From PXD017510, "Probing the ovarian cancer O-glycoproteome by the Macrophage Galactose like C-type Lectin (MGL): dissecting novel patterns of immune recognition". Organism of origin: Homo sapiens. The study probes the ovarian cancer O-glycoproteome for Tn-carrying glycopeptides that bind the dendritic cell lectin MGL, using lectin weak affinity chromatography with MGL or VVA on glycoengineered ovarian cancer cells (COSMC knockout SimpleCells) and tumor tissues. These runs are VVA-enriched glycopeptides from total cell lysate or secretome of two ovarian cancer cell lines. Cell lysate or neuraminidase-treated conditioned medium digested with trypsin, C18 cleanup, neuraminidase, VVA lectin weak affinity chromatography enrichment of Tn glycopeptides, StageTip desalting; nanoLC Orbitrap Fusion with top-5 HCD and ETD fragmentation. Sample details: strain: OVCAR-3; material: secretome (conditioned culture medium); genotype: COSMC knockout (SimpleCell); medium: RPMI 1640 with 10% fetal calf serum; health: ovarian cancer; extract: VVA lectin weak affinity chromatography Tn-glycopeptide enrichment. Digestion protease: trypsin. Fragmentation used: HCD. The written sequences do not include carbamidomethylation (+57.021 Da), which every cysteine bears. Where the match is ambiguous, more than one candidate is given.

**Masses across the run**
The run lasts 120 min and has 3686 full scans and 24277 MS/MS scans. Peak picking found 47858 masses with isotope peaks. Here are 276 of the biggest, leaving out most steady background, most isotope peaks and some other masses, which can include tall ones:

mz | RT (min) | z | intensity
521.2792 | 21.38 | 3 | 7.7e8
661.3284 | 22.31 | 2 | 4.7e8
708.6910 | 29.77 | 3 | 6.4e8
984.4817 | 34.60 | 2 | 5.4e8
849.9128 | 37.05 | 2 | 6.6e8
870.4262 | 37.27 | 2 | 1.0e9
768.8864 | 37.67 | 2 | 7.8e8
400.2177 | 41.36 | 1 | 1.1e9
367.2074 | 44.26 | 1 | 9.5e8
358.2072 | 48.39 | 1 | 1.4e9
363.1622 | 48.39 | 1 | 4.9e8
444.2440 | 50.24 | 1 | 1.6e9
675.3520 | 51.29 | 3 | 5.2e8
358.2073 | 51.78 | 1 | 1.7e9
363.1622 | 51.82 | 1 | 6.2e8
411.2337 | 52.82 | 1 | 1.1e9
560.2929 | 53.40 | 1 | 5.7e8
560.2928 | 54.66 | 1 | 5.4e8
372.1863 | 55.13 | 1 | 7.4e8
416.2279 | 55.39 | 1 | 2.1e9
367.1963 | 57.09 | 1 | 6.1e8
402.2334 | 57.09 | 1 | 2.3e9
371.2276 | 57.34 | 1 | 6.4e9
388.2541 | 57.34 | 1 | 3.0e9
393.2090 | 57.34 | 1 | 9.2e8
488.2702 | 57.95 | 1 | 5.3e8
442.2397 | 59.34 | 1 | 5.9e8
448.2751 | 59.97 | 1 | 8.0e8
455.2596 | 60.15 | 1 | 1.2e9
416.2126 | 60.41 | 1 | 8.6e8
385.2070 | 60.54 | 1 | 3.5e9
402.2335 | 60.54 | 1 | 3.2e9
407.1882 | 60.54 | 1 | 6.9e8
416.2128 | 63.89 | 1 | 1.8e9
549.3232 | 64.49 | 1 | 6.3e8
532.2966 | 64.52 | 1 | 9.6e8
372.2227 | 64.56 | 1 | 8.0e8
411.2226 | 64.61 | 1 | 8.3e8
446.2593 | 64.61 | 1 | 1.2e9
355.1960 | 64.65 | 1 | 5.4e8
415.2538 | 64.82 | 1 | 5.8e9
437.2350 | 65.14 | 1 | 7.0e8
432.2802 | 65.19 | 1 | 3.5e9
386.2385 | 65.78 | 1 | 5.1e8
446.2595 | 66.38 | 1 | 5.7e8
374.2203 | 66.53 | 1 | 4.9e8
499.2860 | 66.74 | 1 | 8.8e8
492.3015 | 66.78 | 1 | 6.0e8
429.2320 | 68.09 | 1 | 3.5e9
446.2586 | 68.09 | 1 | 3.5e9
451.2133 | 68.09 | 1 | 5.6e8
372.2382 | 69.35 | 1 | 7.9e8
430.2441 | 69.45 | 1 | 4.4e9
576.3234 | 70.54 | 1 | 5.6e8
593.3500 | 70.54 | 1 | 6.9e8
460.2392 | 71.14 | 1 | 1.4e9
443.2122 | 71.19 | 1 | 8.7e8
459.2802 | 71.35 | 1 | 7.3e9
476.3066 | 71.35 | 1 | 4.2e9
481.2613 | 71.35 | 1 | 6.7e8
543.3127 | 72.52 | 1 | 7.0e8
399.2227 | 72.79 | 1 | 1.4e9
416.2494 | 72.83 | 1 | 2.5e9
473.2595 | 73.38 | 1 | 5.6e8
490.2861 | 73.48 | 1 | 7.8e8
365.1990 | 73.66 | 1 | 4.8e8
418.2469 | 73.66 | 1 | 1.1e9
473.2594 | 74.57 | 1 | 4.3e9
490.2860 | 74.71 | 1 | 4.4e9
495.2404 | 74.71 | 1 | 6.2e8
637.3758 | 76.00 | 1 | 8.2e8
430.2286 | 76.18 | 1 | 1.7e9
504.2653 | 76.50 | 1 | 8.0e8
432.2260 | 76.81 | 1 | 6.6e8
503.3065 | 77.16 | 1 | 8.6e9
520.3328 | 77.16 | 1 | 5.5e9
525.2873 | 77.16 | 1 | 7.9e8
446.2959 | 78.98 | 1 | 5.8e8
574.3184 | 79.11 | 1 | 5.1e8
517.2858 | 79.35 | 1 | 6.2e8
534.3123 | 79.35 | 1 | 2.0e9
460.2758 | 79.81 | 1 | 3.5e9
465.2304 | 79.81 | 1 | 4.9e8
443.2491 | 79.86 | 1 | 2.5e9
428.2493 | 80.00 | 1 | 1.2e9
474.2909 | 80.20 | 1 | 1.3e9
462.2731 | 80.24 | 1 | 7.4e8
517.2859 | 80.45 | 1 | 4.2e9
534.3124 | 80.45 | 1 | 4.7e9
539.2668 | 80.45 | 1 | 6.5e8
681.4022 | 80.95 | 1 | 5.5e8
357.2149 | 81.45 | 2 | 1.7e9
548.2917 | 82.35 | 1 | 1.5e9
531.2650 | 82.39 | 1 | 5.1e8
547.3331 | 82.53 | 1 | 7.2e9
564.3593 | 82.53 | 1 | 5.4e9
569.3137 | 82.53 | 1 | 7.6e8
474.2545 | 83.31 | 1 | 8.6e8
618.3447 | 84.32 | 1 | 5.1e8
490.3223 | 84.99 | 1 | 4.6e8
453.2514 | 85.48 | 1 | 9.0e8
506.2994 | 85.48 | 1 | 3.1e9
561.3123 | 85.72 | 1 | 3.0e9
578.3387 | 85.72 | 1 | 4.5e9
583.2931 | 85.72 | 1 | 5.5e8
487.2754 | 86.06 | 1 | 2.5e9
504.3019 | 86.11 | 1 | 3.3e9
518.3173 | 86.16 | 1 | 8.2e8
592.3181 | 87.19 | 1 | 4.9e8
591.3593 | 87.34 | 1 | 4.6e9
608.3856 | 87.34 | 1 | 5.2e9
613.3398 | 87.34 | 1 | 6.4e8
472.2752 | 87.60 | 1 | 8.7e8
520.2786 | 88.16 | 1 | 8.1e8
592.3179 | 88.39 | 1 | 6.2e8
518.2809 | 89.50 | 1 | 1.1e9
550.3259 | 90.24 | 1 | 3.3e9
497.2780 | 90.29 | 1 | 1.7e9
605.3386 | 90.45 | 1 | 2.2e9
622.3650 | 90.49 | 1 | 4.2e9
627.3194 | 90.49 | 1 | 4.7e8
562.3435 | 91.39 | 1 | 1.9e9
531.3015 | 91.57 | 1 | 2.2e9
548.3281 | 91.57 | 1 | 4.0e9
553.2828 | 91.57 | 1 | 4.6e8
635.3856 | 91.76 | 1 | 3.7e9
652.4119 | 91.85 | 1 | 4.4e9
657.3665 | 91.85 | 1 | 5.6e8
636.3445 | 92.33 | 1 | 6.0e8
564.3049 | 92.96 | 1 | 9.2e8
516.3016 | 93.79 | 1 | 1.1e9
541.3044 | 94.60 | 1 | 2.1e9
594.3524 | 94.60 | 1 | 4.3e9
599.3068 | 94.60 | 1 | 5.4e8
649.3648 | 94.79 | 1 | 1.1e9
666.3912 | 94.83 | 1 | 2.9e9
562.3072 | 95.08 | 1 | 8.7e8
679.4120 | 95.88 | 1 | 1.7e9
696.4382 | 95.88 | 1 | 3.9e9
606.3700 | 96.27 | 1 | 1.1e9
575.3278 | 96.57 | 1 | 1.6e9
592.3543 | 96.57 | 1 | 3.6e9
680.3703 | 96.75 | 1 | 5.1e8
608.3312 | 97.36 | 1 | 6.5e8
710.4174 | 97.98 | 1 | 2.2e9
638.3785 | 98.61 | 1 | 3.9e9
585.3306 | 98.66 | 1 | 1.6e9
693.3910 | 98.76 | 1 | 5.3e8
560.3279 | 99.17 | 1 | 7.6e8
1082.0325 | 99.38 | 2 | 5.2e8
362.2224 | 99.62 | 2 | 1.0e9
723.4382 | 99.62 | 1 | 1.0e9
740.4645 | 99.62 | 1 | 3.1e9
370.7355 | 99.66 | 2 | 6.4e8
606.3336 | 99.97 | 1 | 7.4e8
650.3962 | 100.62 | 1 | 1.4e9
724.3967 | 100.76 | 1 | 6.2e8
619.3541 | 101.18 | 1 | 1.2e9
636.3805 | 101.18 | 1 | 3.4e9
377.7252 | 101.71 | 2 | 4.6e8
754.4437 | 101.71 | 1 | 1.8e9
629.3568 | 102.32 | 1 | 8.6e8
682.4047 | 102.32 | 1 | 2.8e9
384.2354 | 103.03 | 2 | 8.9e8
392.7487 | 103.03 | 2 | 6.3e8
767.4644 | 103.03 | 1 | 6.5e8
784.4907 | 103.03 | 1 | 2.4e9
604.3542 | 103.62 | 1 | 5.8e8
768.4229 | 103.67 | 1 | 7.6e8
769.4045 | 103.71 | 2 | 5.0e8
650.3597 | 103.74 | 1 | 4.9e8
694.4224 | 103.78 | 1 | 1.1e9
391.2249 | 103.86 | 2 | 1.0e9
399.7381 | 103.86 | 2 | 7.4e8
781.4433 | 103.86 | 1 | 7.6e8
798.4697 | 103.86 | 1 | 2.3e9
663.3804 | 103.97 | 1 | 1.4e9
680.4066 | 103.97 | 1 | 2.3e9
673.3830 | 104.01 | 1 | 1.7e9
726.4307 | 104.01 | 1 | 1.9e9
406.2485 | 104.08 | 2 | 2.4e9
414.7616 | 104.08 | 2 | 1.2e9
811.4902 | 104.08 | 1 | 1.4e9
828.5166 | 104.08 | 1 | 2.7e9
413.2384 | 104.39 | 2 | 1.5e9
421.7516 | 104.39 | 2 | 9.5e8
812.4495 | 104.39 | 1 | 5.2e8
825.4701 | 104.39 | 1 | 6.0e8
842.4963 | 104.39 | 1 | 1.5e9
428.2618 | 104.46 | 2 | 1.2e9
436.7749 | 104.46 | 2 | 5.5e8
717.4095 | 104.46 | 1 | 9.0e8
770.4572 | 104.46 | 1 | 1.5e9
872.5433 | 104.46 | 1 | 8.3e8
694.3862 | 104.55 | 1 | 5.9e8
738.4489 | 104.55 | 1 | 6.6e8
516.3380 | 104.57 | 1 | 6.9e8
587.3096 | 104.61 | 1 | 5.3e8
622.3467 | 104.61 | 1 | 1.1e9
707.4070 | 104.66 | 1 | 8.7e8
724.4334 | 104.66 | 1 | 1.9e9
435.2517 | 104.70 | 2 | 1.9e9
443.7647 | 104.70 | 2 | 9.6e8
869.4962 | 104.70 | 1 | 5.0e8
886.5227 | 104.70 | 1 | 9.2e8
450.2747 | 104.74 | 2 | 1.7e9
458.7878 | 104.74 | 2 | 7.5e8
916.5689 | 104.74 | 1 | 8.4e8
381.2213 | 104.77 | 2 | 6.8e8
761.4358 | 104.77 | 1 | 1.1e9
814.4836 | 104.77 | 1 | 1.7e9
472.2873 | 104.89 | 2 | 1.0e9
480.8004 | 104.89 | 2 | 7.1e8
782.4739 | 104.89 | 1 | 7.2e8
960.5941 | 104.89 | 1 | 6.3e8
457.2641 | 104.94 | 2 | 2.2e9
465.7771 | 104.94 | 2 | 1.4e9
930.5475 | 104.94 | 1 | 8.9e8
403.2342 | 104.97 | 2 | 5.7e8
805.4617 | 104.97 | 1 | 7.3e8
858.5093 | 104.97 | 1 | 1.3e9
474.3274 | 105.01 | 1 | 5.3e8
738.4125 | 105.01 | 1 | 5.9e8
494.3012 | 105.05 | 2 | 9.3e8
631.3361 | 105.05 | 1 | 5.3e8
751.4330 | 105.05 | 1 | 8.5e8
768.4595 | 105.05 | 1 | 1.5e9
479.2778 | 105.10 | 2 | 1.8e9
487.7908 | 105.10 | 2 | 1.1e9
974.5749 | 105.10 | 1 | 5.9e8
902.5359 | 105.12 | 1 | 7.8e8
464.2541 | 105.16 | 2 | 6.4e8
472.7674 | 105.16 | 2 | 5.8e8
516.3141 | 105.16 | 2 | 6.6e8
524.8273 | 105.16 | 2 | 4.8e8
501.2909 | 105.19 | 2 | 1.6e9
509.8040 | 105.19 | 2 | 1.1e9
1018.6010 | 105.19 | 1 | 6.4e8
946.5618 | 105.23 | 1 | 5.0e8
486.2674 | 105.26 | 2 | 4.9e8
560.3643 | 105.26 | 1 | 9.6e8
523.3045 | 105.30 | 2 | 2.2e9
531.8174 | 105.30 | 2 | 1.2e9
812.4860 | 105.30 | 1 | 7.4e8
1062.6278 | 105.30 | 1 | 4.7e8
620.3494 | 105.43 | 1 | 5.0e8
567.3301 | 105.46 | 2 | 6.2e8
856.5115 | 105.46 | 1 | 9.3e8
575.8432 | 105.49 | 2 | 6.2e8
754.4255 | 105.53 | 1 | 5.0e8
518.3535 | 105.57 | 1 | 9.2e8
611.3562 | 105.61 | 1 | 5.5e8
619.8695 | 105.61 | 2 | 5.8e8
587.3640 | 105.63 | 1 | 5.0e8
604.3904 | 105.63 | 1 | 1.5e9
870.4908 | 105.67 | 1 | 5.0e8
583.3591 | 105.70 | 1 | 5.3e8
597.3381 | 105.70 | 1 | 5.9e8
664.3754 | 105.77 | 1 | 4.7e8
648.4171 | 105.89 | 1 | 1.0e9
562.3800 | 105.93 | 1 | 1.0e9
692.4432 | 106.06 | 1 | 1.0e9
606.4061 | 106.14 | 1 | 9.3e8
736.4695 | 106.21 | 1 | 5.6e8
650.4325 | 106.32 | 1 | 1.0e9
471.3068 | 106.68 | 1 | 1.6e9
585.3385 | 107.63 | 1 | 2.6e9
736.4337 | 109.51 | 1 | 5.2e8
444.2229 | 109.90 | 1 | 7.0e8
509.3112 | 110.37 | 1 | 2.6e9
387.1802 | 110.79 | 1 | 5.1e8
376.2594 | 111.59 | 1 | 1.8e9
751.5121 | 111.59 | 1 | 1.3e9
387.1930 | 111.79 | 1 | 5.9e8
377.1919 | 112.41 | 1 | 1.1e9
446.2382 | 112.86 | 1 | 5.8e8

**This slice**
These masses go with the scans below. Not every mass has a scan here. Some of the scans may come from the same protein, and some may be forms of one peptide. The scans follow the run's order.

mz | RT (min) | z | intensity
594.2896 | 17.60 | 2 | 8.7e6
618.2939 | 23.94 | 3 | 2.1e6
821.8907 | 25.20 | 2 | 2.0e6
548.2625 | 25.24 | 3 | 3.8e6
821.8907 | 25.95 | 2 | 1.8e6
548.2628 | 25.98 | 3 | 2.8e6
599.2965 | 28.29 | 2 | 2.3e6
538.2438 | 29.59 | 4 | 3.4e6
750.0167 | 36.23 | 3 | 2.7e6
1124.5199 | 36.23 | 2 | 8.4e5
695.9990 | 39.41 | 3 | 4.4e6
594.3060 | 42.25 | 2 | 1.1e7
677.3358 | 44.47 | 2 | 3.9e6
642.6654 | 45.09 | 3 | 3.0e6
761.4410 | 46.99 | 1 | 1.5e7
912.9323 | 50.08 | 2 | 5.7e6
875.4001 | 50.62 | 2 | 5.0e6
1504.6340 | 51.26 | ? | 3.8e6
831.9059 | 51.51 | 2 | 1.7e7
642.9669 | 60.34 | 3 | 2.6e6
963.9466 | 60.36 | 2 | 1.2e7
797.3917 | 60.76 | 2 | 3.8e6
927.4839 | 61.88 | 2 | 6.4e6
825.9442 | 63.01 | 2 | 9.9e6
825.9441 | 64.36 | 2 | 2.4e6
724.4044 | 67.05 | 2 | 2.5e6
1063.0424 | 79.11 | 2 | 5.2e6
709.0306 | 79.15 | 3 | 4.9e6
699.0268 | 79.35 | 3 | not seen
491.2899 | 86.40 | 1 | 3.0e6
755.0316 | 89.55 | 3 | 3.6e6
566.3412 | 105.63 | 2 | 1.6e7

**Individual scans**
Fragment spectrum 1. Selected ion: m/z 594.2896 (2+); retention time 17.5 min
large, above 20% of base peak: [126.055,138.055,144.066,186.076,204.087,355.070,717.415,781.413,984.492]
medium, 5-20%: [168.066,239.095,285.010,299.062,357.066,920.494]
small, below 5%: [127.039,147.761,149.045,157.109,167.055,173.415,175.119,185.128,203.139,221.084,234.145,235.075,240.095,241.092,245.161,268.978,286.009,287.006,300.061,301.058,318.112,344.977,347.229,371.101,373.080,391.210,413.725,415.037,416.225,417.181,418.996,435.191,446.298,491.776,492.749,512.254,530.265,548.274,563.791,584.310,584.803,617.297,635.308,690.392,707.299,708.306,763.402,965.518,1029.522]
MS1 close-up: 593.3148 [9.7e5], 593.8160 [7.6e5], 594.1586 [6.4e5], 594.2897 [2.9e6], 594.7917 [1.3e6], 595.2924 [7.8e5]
Fragment ions:
234.145  y(2)
347.229  y(3)
446.298  y(4)
235.075  b(2)
435.191  b(4)
548.274  b(5)
635.308  b(6)
318.112  b(3)-H2O
417.181  b(4)-H2O
530.265  b(5)-H2O
617.297  b(6)-H2O
138.055  oxonium HexNAc fragment
144.066  oxonium HexNAc fragment
168.066  oxonium HexNAc-2H2O
186.076  oxonium HexNAc-H2O
204.087  oxonium HexNAc
391.210  Y0^2+
492.749  Y1^2+
781.413  Y0
984.492  Y1
Candidate peptides:
1) M[+15.9949]STVLSK + O-linked sugar of composition HexNAc2 (+406.159 Da) (site open), fairly confident, 90%
Protein: Mucin-16 (MUC16, Q8WXI7)

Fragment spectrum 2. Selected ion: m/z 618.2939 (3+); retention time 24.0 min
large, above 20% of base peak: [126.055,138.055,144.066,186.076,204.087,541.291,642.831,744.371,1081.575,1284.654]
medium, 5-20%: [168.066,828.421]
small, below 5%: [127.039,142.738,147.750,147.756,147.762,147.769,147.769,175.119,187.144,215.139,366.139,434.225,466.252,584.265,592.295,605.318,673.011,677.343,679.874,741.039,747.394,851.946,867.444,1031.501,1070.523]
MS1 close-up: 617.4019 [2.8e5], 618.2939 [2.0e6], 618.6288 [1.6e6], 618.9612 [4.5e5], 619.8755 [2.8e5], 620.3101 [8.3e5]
Fragment ions: -
Candidate peptides: unidentified

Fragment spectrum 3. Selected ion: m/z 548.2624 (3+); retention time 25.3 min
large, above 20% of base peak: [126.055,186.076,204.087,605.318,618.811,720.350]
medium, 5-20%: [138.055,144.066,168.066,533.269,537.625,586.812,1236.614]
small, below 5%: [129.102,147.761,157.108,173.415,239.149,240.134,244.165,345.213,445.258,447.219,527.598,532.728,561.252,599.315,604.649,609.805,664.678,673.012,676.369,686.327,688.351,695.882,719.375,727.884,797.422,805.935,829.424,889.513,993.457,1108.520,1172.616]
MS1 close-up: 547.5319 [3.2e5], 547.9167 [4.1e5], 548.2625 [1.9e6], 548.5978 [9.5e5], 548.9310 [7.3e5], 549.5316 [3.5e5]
Fragment ions:
244.165  y(2)
345.213  y(3)
676.369  y(6)
1108.520  y(10)
561.252  b(5)
993.457  b(9)
129.102  y(1)-H2O
240.134  b(2)-H2O
138.055  oxonium HexNAc fragment
144.066  oxonium HexNAc fragment
168.066  oxonium HexNAc-2H2O
186.076  oxonium HexNAc-H2O
204.087  oxonium HexNAc
618.811  Y0^2+
720.350  Y1^2+
1236.614  Y0
Candidate peptides:
1) KESTDM[+15.9949]AITPK plus O-linked sugar of composition HexNAc2 (+406.159 Da), site not determined, fairly confident, 90%
Protein: Mucin-16 (MUC16, Q8WXI7)

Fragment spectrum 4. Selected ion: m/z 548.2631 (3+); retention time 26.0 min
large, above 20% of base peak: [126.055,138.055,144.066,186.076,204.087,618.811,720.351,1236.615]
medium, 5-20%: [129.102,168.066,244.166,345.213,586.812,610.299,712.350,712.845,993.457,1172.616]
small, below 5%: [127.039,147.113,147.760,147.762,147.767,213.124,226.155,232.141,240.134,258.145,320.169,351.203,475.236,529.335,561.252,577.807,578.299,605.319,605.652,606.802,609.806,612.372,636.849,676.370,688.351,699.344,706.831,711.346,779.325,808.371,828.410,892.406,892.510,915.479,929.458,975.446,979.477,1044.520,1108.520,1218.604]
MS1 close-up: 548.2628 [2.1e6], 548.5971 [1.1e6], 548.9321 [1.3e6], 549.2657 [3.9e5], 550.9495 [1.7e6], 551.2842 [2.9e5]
Fragment ions:
147.113  y(1)
244.166  y(2)
345.213  y(3)
529.335  y(5)
676.370  y(6)
979.477  y(9)
1108.520  y(10)
258.145  b(2)
561.252  b(5)
779.325  b(7)
892.406  b(8)
993.457  b(9)
129.102  y(1)-H2O
226.155  y(2)-H2O
612.372  y(6)-CH4SO
915.479  y(9)-CH4SO
1044.520  y(10)-CH4SO
240.134  b(2)-H2O
828.410  b(8)-CH4SO
929.458  b(9)-CH4SO
975.446  b(9)-H2O
138.055  oxonium HexNAc fragment
144.066  oxonium HexNAc fragment
168.066  oxonium HexNAc-2H2O
186.076  oxonium HexNAc-H2O
204.087  oxonium HexNAc
618.811  Y0^2+
720.351  Y1^2+
1236.615  Y0
Candidate peptides:
1) KESTDM[+15.9949]AITPK, carrying O-linked sugar of composition HexNAc2 (+406.159 Da) at an undetermined site, fairly confident, 90%
Protein: Mucin-16 (MUC16, Q8WXI7)

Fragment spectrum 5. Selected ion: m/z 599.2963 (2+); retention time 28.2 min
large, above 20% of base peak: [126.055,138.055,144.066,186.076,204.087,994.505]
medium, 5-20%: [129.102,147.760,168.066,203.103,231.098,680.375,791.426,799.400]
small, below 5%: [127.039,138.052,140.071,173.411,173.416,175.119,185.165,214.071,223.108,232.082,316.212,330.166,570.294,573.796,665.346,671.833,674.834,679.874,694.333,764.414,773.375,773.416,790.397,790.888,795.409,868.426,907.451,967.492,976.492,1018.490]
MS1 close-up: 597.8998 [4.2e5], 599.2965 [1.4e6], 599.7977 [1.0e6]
Fragment ions: -
Candidate peptides: not identified

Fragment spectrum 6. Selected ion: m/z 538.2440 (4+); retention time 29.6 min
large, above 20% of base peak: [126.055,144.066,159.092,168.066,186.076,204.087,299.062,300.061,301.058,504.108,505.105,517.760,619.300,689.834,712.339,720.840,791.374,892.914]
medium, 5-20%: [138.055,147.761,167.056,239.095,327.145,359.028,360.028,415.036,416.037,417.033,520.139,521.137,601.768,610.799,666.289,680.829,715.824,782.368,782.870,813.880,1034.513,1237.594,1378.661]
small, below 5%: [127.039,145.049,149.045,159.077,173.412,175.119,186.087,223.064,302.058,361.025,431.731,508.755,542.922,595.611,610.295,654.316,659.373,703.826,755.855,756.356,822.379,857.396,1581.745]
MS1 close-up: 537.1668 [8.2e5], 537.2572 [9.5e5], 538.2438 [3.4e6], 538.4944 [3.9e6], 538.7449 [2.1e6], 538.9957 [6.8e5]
Fragment ions: -
Candidate peptides: no confident match

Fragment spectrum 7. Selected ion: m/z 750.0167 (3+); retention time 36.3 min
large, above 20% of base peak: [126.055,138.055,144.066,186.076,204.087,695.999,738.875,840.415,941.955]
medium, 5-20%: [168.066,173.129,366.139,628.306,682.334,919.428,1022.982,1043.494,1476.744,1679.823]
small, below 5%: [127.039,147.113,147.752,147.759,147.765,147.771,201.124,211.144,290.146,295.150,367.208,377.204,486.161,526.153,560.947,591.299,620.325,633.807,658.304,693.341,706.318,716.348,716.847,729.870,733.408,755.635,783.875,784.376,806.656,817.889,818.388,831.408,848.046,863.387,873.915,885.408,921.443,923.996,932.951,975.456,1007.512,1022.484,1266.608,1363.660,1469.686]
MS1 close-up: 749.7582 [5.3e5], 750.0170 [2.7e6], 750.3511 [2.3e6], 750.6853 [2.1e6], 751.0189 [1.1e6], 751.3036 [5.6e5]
Fragment ions:
147.113  y(1)
377.204  y(3)
620.325  y(5)
733.408  y(6)
367.208  y(6)^2+
1266.608  y(11)
633.807  y(11)^2+
1363.660  y(12)
682.334  y(12)^2+
211.144  b(2)
831.408  y(7)-NH3
138.055  oxonium HexNAc fragment
144.066  oxonium HexNAc fragment
168.066  oxonium HexNAc-2H2O
186.076  oxonium HexNAc-H2O
204.087  oxonium HexNAc
366.139  oxonium HexHexNAc
738.875  Y0^2+
840.415  Y1^2+
1476.744  Y0
1679.823  Y1
Candidate peptides:
1) IPTTSEDIKDTEK with O-linked sugar of composition HexNAc3Hex1 (+771.291 Da) (unlocalised), fairly confident, 90%
Protein: Mucin-16 (MUC16, Q8WXI7)

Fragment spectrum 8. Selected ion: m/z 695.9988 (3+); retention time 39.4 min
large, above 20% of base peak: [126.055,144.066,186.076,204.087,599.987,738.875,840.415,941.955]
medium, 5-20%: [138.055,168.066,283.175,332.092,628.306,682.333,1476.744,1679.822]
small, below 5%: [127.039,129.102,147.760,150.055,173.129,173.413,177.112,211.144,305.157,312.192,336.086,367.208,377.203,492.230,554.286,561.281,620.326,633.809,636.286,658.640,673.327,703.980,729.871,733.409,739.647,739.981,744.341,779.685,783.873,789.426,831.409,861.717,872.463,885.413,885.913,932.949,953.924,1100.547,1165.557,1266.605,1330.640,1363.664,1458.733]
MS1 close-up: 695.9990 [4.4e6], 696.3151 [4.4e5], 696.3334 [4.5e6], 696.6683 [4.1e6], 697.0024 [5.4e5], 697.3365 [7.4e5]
Fragment ions:
377.203  y(3)
492.230  y(4)
620.326  y(5)
733.409  y(6)
367.208  y(6)^2+
1165.557  y(10)
1266.605  y(11)
633.809  y(11)^2+
1363.664  y(12)
682.333  y(12)^2+
211.144  b(2)
312.192  b(3)
744.341  b(7)
1100.547  b(10)
1330.640  b(12)
129.102  y(1)-H2O
831.409  y(7)-NH3
673.327  y(12)-H2O^2+
138.055  oxonium HexNAc fragment
144.066  oxonium HexNAc fragment
168.066  oxonium HexNAc-2H2O
186.076  oxonium HexNAc-H2O
204.087  oxonium HexNAc
738.875  Y0^2+
840.415  Y1^2+
1476.744  Y0
1679.822  Y1
Candidate peptides:
1) IPTTSEDIKDTEK plus O-linked sugar of composition HexNAc3 (+609.238 Da), site not determined, fairly confident, 90%
Protein: Mucin-16 (MUC16, Q8WXI7)

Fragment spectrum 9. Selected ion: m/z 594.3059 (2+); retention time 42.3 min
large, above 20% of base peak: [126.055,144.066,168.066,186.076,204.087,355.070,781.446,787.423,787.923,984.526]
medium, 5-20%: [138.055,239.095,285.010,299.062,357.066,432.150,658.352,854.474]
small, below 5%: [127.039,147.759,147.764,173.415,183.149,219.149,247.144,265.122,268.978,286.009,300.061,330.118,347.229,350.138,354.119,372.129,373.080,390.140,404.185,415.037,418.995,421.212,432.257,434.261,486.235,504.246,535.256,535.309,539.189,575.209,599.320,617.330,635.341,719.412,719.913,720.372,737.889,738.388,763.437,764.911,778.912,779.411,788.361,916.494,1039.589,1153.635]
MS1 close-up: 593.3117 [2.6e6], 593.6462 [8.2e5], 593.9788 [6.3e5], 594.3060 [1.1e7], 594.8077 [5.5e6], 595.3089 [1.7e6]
Fragment ions:
347.229  y(3)
434.261  y(4)
535.309  y(5)
247.144  b(2)
635.341  b(6)
504.246  b(5)-H2O
617.330  b(6)-H2O
219.149  a(2)
138.055  oxonium HexNAc fragment
144.066  oxonium HexNAc fragment
168.066  oxonium HexNAc-2H2O
186.076  oxonium HexNAc-H2O
204.087  oxonium HexNAc
781.446  Y0
984.526  Y1
Candidate peptides:
1) VFTSSIK, carrying O-linked sugar of composition HexNAc2 (+406.159 Da) at an undetermined site, fairly confident, 90%
Protein: Mucin-16 (MUC16, Q8WXI7)

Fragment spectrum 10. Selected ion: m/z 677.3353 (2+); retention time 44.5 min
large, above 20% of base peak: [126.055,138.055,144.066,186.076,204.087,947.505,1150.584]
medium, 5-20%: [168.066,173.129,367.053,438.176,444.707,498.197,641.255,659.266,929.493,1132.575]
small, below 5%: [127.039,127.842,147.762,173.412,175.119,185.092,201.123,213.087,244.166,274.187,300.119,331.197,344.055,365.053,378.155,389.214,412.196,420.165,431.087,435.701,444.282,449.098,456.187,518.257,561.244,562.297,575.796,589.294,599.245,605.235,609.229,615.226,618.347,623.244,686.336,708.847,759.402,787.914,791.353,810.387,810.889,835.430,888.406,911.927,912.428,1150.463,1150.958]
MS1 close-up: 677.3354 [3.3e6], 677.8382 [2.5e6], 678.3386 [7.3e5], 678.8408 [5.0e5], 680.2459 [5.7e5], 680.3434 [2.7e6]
Fragment ions:
244.166  y(2)
331.197  y(3)
444.282  y(4)
618.347  y(6)
686.336  b(7)-H2O
138.055  oxonium HexNAc fragment
144.066  oxonium HexNAc fragment
168.066  oxonium HexNAc-2H2O
186.076  oxonium HexNAc-H2O
204.087  oxonium HexNAc
575.796  Y1^2+
947.505  Y0
1150.584  Y1
173.129  internal SI-CO
185.092  internal SP
201.123  internal SI
Candidate peptides:
1) ESISSLSPK + O-linked sugar of composition HexNAc2 (+406.159 Da) (site open), fairly confident, 90%
Protein: Mucin-16 (MUC16, Q8WXI7)

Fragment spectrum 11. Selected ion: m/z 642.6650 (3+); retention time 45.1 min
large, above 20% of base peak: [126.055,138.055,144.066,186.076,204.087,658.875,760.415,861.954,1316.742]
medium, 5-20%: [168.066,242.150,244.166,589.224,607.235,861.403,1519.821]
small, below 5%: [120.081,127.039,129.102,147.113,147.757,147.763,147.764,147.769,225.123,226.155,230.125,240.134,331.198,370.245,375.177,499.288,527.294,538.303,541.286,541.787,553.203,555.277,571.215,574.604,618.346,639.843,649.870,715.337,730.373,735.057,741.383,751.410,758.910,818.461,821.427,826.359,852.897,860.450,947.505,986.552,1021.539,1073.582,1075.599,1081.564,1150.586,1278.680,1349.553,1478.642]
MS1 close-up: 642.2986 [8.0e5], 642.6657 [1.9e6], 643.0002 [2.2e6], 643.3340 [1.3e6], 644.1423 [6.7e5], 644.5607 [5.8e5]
Fragment ions:
147.113  y(1)
244.166  y(2)
331.198  y(3)
618.346  y(6)
818.461  y(8)
947.505  y(9)
1075.599  y(10)
538.303  y(10)^2+
242.150  b(2)
370.245  b(3)
499.288  b(4)
986.552  b(9)
1073.582  b(10)
129.102  y(1)-H2O
226.155  y(2)-H2O
225.123  b(2)-NH3
138.055  oxonium HexNAc fragment
144.066  oxonium HexNAc fragment
168.066  oxonium HexNAc-2H2O
186.076  oxonium HexNAc-H2O
204.087  oxonium HexNAc
658.875  Y0^2+
760.415  Y1^2+
1316.742  Y0
1519.821  Y1
Candidate peptides:
1) IQKESISSLSPK with O-linked sugar of composition HexNAc3 (+609.238 Da) (unlocalised), fairly confident, 90%
Protein: Mucin-16 (MUC16, Q8WXI7)

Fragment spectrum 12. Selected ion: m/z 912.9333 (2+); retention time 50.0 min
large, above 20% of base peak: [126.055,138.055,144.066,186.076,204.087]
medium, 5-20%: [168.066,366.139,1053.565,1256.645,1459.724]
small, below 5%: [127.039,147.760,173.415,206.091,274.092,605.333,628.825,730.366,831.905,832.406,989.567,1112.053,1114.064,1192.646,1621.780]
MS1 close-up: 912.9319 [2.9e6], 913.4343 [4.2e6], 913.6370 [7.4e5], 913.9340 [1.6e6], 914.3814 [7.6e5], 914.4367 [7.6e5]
Fragment ions: -
Candidate peptides: none found

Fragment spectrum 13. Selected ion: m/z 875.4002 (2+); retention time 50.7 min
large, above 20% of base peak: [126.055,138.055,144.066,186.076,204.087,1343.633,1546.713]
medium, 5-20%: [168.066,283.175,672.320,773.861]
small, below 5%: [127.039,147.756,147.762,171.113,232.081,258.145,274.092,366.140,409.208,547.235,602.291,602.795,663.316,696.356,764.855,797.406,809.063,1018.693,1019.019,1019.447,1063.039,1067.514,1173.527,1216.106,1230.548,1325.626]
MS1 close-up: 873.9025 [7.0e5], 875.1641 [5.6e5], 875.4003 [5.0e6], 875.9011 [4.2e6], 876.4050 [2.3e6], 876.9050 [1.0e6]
Fragment ions:
409.208  y(3)
696.356  y(6)
797.406  y(7)
171.113  b(2)
258.145  b(3)
Candidate peptides:
1) IGSS[+203.0794]S[+203.0794]DTSTVFDK, doubtful, 30%
Protein: Mucin-16 (MUC16, Q8WXI7), if the peptide is right

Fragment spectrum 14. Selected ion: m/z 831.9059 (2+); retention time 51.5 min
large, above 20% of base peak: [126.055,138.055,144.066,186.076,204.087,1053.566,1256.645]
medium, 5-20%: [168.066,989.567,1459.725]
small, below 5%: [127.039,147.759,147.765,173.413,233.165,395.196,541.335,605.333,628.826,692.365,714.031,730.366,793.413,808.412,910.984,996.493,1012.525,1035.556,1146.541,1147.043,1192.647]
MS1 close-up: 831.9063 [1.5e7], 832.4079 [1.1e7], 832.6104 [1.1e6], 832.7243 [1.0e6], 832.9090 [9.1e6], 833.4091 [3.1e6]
Fragment ions:
395.196  y(3)
605.333  y(5)
692.365  y(6)
793.413  y(7)
541.335  y(5)-CH4SO
233.165  a(2)
138.055  oxonium HexNAc fragment
144.066  oxonium HexNAc fragment
168.066  oxonium HexNAc-2H2O
186.076  oxonium HexNAc-H2O
204.087  oxonium HexNAc
628.826  Y1^2+
1053.566  Y0
1256.645  Y1
Candidate peptides:
1) LFTSPIM[+15.9949]TK with O-linked sugar of composition HexNAc3 (+609.238 Da); the site is not settled, fairly confident, 90%
Protein: Mucin-16 (MUC16, Q8WXI7)

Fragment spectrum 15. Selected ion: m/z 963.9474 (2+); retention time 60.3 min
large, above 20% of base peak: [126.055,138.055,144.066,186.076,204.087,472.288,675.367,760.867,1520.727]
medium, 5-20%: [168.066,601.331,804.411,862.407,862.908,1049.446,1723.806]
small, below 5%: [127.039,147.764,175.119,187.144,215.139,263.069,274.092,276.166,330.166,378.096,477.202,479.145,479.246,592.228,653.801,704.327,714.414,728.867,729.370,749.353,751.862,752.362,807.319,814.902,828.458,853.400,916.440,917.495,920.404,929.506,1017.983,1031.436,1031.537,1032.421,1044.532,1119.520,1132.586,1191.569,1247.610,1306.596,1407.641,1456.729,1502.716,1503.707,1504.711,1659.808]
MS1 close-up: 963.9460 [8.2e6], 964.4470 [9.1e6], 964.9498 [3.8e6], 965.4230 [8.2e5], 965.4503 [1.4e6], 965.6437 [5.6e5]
Fragment ions:
175.119  y(1)
276.166  y(2)
472.288  y(4)
601.331  y(5)
714.414  y(6)
828.458  y(7)
929.506  y(8)
1044.532  y(9)
1191.569  y(10)
1306.596  y(11)
653.801  y(11)^2+
1407.641  y(12)
704.327  y(12)^2+
215.139  b(2)
330.166  b(3)
477.202  b(4)
592.228  b(5)
807.319  b(7)
920.404  b(8)
1049.446  b(9)
1031.436  b(9)-H2O
1032.421  b(9)-NH3
187.144  a(2)
138.055  oxonium HexNAc fragment
144.066  oxonium HexNAc fragment
168.066  oxonium HexNAc-2H2O
186.076  oxonium HexNAc-H2O
204.087  oxonium HexNAc
760.867  Y0^2+
862.407  Y1^2+
1520.727  Y0
1723.806  Y1
263.069  internal DM[+15.9949]
378.096  internal DM[+15.9949]D
479.145  internal TDM[+15.9949]D
862.908  Y1^2+ iso1
Candidate peptides:
1) ITDM[+15.9949]DTNLEPVTR with O-linked sugar of composition HexNAc2 (+406.159 Da); the site is not settled, fairly confident, 90%
Protein: Mucin-16 (MUC16, Q8WXI7)

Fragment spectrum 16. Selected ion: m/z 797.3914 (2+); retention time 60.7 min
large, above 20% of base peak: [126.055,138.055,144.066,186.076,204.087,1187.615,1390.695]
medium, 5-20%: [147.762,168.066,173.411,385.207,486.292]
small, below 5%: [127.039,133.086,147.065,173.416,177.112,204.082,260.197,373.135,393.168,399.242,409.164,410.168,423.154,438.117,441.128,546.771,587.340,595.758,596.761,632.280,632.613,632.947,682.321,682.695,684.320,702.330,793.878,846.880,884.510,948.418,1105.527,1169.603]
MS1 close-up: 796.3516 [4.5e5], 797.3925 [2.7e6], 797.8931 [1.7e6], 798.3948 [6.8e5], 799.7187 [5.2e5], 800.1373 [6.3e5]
Fragment ions:
260.197  y(2)
486.292  y(4)
587.340  y(5)
399.242  y(7)^2+
884.510  y(8)
702.330  b(7)
373.135  b(4)-H2O
684.320  b(7)-H2O
138.055  oxonium HexNAc fragment
144.066  oxonium HexNAc fragment
168.066  oxonium HexNAc-2H2O
186.076  oxonium HexNAc-H2O
204.087  oxonium HexNAc
1187.615  Y0
1390.695  Y1
Candidate peptides:
1) DSTSPLTPELK and O-linked sugar of composition HexNAc2 (+406.159 Da), position not fixed by the fragments, fairly confident, 90%
Protein: Mucin-16 (MUC16, Q8WXI7)

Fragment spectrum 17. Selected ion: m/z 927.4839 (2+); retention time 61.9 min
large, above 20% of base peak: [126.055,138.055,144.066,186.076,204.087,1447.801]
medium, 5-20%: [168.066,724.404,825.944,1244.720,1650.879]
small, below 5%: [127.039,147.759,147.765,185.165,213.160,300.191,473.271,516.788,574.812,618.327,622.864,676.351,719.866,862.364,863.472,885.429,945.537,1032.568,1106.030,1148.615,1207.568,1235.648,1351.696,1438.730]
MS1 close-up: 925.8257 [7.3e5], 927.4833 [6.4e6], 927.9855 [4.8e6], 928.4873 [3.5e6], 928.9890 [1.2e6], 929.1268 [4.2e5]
Fragment ions: -
Candidate peptides: no confident match

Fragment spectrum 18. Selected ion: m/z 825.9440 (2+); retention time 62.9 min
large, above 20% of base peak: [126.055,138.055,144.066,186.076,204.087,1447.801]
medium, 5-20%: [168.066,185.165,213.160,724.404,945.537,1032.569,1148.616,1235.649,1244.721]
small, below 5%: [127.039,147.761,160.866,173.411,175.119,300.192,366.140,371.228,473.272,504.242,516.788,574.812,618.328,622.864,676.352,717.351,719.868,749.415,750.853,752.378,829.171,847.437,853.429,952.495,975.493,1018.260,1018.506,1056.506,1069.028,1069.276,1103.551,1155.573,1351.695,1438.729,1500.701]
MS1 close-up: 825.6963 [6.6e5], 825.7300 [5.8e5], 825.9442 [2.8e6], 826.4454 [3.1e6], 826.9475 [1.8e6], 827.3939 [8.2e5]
Fragment ions:
175.119  y(1)
752.378  y(5)
1056.506  y(6)
1155.573  y(7)
1351.695  y(9)
676.352  y(9)^2+
1438.729  y(10)
719.868  y(10)^2+
213.160  b(2)
300.192  b(3)
185.165  a(2)
Candidate peptides:
1) VISPVVT[+203.0794]S[+203.0794]SSIR, doubtful, 10%
2) VISPVVT[+203.0794]SSS[+203.0794]IR, doubtful, 10%
3) VISPVVT[+203.0794]SS[+203.0794]SIR, doubtful, 10%
Same sequence; the site is what is uncertain.
Protein: Mucin-16 (MUC16, Q8WXI7), if the peptide is right

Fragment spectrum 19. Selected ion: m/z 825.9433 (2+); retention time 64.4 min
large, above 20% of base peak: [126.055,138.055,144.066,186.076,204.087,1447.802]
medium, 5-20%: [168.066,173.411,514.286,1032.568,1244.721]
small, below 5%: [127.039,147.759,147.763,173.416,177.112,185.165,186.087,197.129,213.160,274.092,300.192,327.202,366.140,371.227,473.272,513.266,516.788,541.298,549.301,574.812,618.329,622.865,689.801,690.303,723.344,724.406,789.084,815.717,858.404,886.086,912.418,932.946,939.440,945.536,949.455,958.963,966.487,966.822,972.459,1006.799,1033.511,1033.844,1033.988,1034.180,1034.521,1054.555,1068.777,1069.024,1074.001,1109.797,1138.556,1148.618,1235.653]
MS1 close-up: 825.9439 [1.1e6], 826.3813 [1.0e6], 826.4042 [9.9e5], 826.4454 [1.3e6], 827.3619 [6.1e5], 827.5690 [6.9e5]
Fragment ions: -
Candidate peptides: unassigned

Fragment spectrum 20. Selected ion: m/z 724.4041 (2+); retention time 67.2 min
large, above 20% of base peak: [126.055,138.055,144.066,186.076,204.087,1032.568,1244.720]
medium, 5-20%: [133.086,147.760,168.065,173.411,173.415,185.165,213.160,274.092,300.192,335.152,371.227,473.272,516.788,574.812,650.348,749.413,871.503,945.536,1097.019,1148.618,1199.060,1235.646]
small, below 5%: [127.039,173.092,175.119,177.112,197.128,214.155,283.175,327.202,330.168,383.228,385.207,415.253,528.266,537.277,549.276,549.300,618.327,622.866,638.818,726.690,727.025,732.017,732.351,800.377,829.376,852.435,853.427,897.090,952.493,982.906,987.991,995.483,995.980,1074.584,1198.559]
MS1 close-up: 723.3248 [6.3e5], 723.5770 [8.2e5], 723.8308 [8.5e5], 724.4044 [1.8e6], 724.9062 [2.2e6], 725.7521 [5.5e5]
Fragment ions:
175.119  y(1)
549.300  y(5)
650.348  y(6)
749.413  y(7)
945.536  y(9)
473.272  y(9)^2+
1235.646  y(10)
618.327  y(10)^2+
213.160  b(2)
185.165  a(2)
Candidate peptides:
1) VIS[+203.0794]PVVTSSSIR, doubtful, 30%
Protein: Mucin-16 (MUC16, Q8WXI7), if the peptide is right

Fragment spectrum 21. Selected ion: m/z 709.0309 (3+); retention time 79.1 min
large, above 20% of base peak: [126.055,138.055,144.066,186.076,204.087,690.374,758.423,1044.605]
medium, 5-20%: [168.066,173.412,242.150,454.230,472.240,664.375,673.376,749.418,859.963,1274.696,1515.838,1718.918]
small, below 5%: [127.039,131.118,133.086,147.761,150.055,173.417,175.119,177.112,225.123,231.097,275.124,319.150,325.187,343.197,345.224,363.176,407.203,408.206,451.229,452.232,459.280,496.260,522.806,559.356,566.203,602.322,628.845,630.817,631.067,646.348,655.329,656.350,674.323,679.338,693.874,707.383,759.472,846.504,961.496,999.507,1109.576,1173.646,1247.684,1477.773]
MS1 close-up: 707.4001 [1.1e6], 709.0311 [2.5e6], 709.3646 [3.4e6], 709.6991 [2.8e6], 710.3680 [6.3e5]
Fragment ions:
175.119  y(1)
345.224  y(3)
559.356  y(5)
759.472  y(7)
846.504  y(8)
1044.605  y(10)
522.806  y(10)^2+
1173.646  y(11)
1274.696  y(12)
242.150  b(2)
343.197  b(3)
472.240  b(4)
628.845  y(12)-H2O^2+
225.123  b(2)-NH3
325.187  b(3)-H2O
454.230  b(4)-H2O
138.055  oxonium HexNAc fragment
144.066  oxonium HexNAc fragment
168.066  oxonium HexNAc-2H2O
186.076  oxonium HexNAc-H2O
204.087  oxonium HexNAc
758.423  Y0^2+
859.963  Y1^2+
1515.838  Y0
1718.918  Y1
231.097  internal TE
Candidate peptides:
1) IQTEPTSSLTLGLR and O-linked sugar of composition HexNAc3 (+609.238 Da), position not fixed by the fragments, fairly confident, 90%
Protein: Mucin-16 (MUC16, Q8WXI7)

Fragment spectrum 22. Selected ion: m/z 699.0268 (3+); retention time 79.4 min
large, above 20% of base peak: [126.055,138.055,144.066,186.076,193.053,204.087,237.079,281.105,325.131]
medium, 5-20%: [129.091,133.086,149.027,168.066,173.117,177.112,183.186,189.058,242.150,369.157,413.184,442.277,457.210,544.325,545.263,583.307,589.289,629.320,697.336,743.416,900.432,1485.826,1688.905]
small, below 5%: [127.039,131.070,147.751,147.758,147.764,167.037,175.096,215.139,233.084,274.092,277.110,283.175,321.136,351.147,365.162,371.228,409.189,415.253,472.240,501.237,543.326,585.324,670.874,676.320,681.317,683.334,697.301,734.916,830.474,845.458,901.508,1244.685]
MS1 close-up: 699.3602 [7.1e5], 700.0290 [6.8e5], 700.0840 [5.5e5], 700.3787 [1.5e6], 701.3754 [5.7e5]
Fragment ions:
173.117  y(3)^2+
442.277  y(4)
543.326  y(5)
830.474  y(8)
901.508  y(9)
1244.685  y(12)
242.150  b(2)
472.240  b(4)
585.324  b(5)
138.055  oxonium HexNAc fragment
144.066  oxonium HexNAc fragment
168.066  oxonium HexNAc-2H2O
186.076  oxonium HexNAc-H2O
204.087  oxonium HexNAc
743.416  Y0^2+
1485.826  Y0
1688.905  Y1
215.139  internal LT
Candidate peptides:
1) IQTELASSLTPGLR and O-linked sugar of composition HexNAc3 (+609.238 Da), position not fixed by the fragments, fairly confident, 90%
Protein: Mucin-16 (MUC16, Q8WXI7)

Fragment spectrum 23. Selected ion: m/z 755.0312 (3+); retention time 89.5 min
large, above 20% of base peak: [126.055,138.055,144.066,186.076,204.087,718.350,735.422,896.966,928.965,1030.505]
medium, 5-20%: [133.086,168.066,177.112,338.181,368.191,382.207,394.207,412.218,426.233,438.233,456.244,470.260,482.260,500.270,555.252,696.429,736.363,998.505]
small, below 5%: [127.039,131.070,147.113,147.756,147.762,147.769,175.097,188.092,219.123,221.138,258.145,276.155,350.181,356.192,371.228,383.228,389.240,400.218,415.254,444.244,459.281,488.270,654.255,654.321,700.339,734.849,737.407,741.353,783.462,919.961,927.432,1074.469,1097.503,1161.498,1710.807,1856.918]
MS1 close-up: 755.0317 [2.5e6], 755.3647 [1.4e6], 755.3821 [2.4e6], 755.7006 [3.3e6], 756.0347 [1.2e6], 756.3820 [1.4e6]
Fragment ions:
147.113  y(1)
276.155  y(2)
389.240  y(3)
696.429  y(6)
783.462  y(7)
555.252  b(5)
654.321  b(6)
741.353  b(7)
927.432  b(8)
1074.469  b(9)
1161.498  b(10)
734.849  b(13)^2+
1710.807  b(15)
258.145  y(2)-H2O
371.228  y(3)-H2O
383.228  y(7)-H2O^2+
1097.503  b(10)-CH4SO
138.055  oxonium HexNAc fragment
144.066  oxonium HexNAc fragment
168.066  oxonium HexNAc-2H2O
186.076  oxonium HexNAc-H2O
204.087  oxonium HexNAc
928.965  Y0^2+
1030.505  Y1^2+
1856.918  Y0
Candidate peptides:
1) RGPEDVSWM[+15.9949]SPPLLEK and O-linked sugar of composition HexNAc2 (+406.159 Da), position not fixed by the fragments, fairly confident, 90%
Protein: Mucin-16 (MUC16, Q8WXI7)

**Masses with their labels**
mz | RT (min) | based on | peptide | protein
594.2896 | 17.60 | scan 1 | M[+15.9949]STVLSK with O-linked sugar of composition HexNAc2 (+406.159 Da); the site is not settled | MUC16
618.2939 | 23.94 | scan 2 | no label | -
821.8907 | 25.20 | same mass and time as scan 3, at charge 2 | KESTDM[+15.9949]AITPK and O-linked sugar of composition HexNAc2 (+406.159 Da), position not fixed by the fragments | MUC16
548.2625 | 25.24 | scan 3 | KESTDM[+15.9949]AITPK + O-linked sugar of composition HexNAc2 (+406.159 Da) (site open) | MUC16
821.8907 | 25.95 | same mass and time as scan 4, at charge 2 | KESTDM[+15.9949]AITPK with O-linked sugar of composition HexNAc2 (+406.159 Da); the site is not settled | MUC16
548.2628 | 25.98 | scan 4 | KESTDM[+15.9949]AITPK, carrying O-linked sugar of composition HexNAc2 (+406.159 Da) at an undetermined site | MUC16
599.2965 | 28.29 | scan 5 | no label | -
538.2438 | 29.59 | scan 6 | no label | -
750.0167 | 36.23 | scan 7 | IPTTSEDIKDTEK with O-linked sugar of composition HexNAc3Hex1 (+771.291 Da) (unlocalised) | MUC16
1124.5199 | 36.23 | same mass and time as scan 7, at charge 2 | IPTTSEDIKDTEK with O-linked sugar of composition HexNAc3Hex1 (+771.291 Da) (unlocalised) | MUC16
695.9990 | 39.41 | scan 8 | IPTTSEDIKDTEK plus O-linked sugar of composition HexNAc3 (+609.238 Da), site not determined | MUC16
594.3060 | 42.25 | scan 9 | VFTSSIK with O-linked sugar of composition HexNAc2 (+406.159 Da); the site is not settled | MUC16
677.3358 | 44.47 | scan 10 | ESISSLSPK with O-linked sugar of composition HexNAc2 (+406.159 Da) (unlocalised) | MUC16
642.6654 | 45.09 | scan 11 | IQKESISSLSPK with O-linked sugar of composition HexNAc3 (+609.238 Da) (unlocalised) | MUC16
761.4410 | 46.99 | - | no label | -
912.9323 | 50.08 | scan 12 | no label | -
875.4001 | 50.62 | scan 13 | IGSS[+203.0794]S[+203.0794]DTSTVFDK (only a guess) | MUC16, if the peptide is right
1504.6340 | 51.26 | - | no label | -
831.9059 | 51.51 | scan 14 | LFTSPIM[+15.9949]TK, carrying O-linked sugar of composition HexNAc3 (+609.238 Da) at an undetermined site | MUC16
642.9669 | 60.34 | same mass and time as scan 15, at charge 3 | ITDM[+15.9949]DTNLEPVTR and O-linked sugar of composition HexNAc2 (+406.159 Da), position not fixed by the fragments | MUC16
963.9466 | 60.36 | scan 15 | ITDM[+15.9949]DTNLEPVTR plus O-linked sugar of composition HexNAc2 (+406.159 Da), site not determined | MUC16
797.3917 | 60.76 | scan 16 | DSTSPLTPELK, carrying O-linked sugar of composition HexNAc2 (+406.159 Da) at an undetermined site | MUC16
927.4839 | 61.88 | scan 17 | no label | -
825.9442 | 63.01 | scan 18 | VISPVVT[+203.0794]S[+203.0794]SSIR (only a guess) | MUC16, if the peptide is right
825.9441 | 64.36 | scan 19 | no label | -
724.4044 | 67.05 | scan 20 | VIS[+203.0794]PVVTSSSIR (only a guess) | MUC16, if the peptide is right
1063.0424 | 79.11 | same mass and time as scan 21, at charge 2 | IQTEPTSSLTLGLR + O-linked sugar of composition HexNAc3 (+609.238 Da) (site open) | MUC16
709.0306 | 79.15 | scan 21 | IQTEPTSSLTLGLR with O-linked sugar of composition HexNAc3 (+609.238 Da); the site is not settled | MUC16
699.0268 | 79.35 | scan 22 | IQTELASSLTPGLR with O-linked sugar of composition HexNAc3 (+609.238 Da) (unlocalised) | MUC16
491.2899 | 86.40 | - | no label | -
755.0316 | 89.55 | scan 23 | RGPEDVSWM[+15.9949]SPPLLEK + O-linked sugar of composition HexNAc2 (+406.159 Da) (site open) | MUC16
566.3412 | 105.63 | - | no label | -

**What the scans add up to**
- Scans 1, 3, 4, 7, 8, 9, 10, 11, 14, 15, 16, 21, 22 and 23: 12 peptides of Mucin-16 (MUC16, Q8WXI7). These scans cover residues 5255-5261, 5551-5559, 6069-6079, 6262-6274, 6573-6585, 7236-7247, 7821-7834, 7848-7854, 7952-7967, 8111-8124 and 9360-9370 of its 14507 residues. Scans 13, 18 and 20 may belong here too.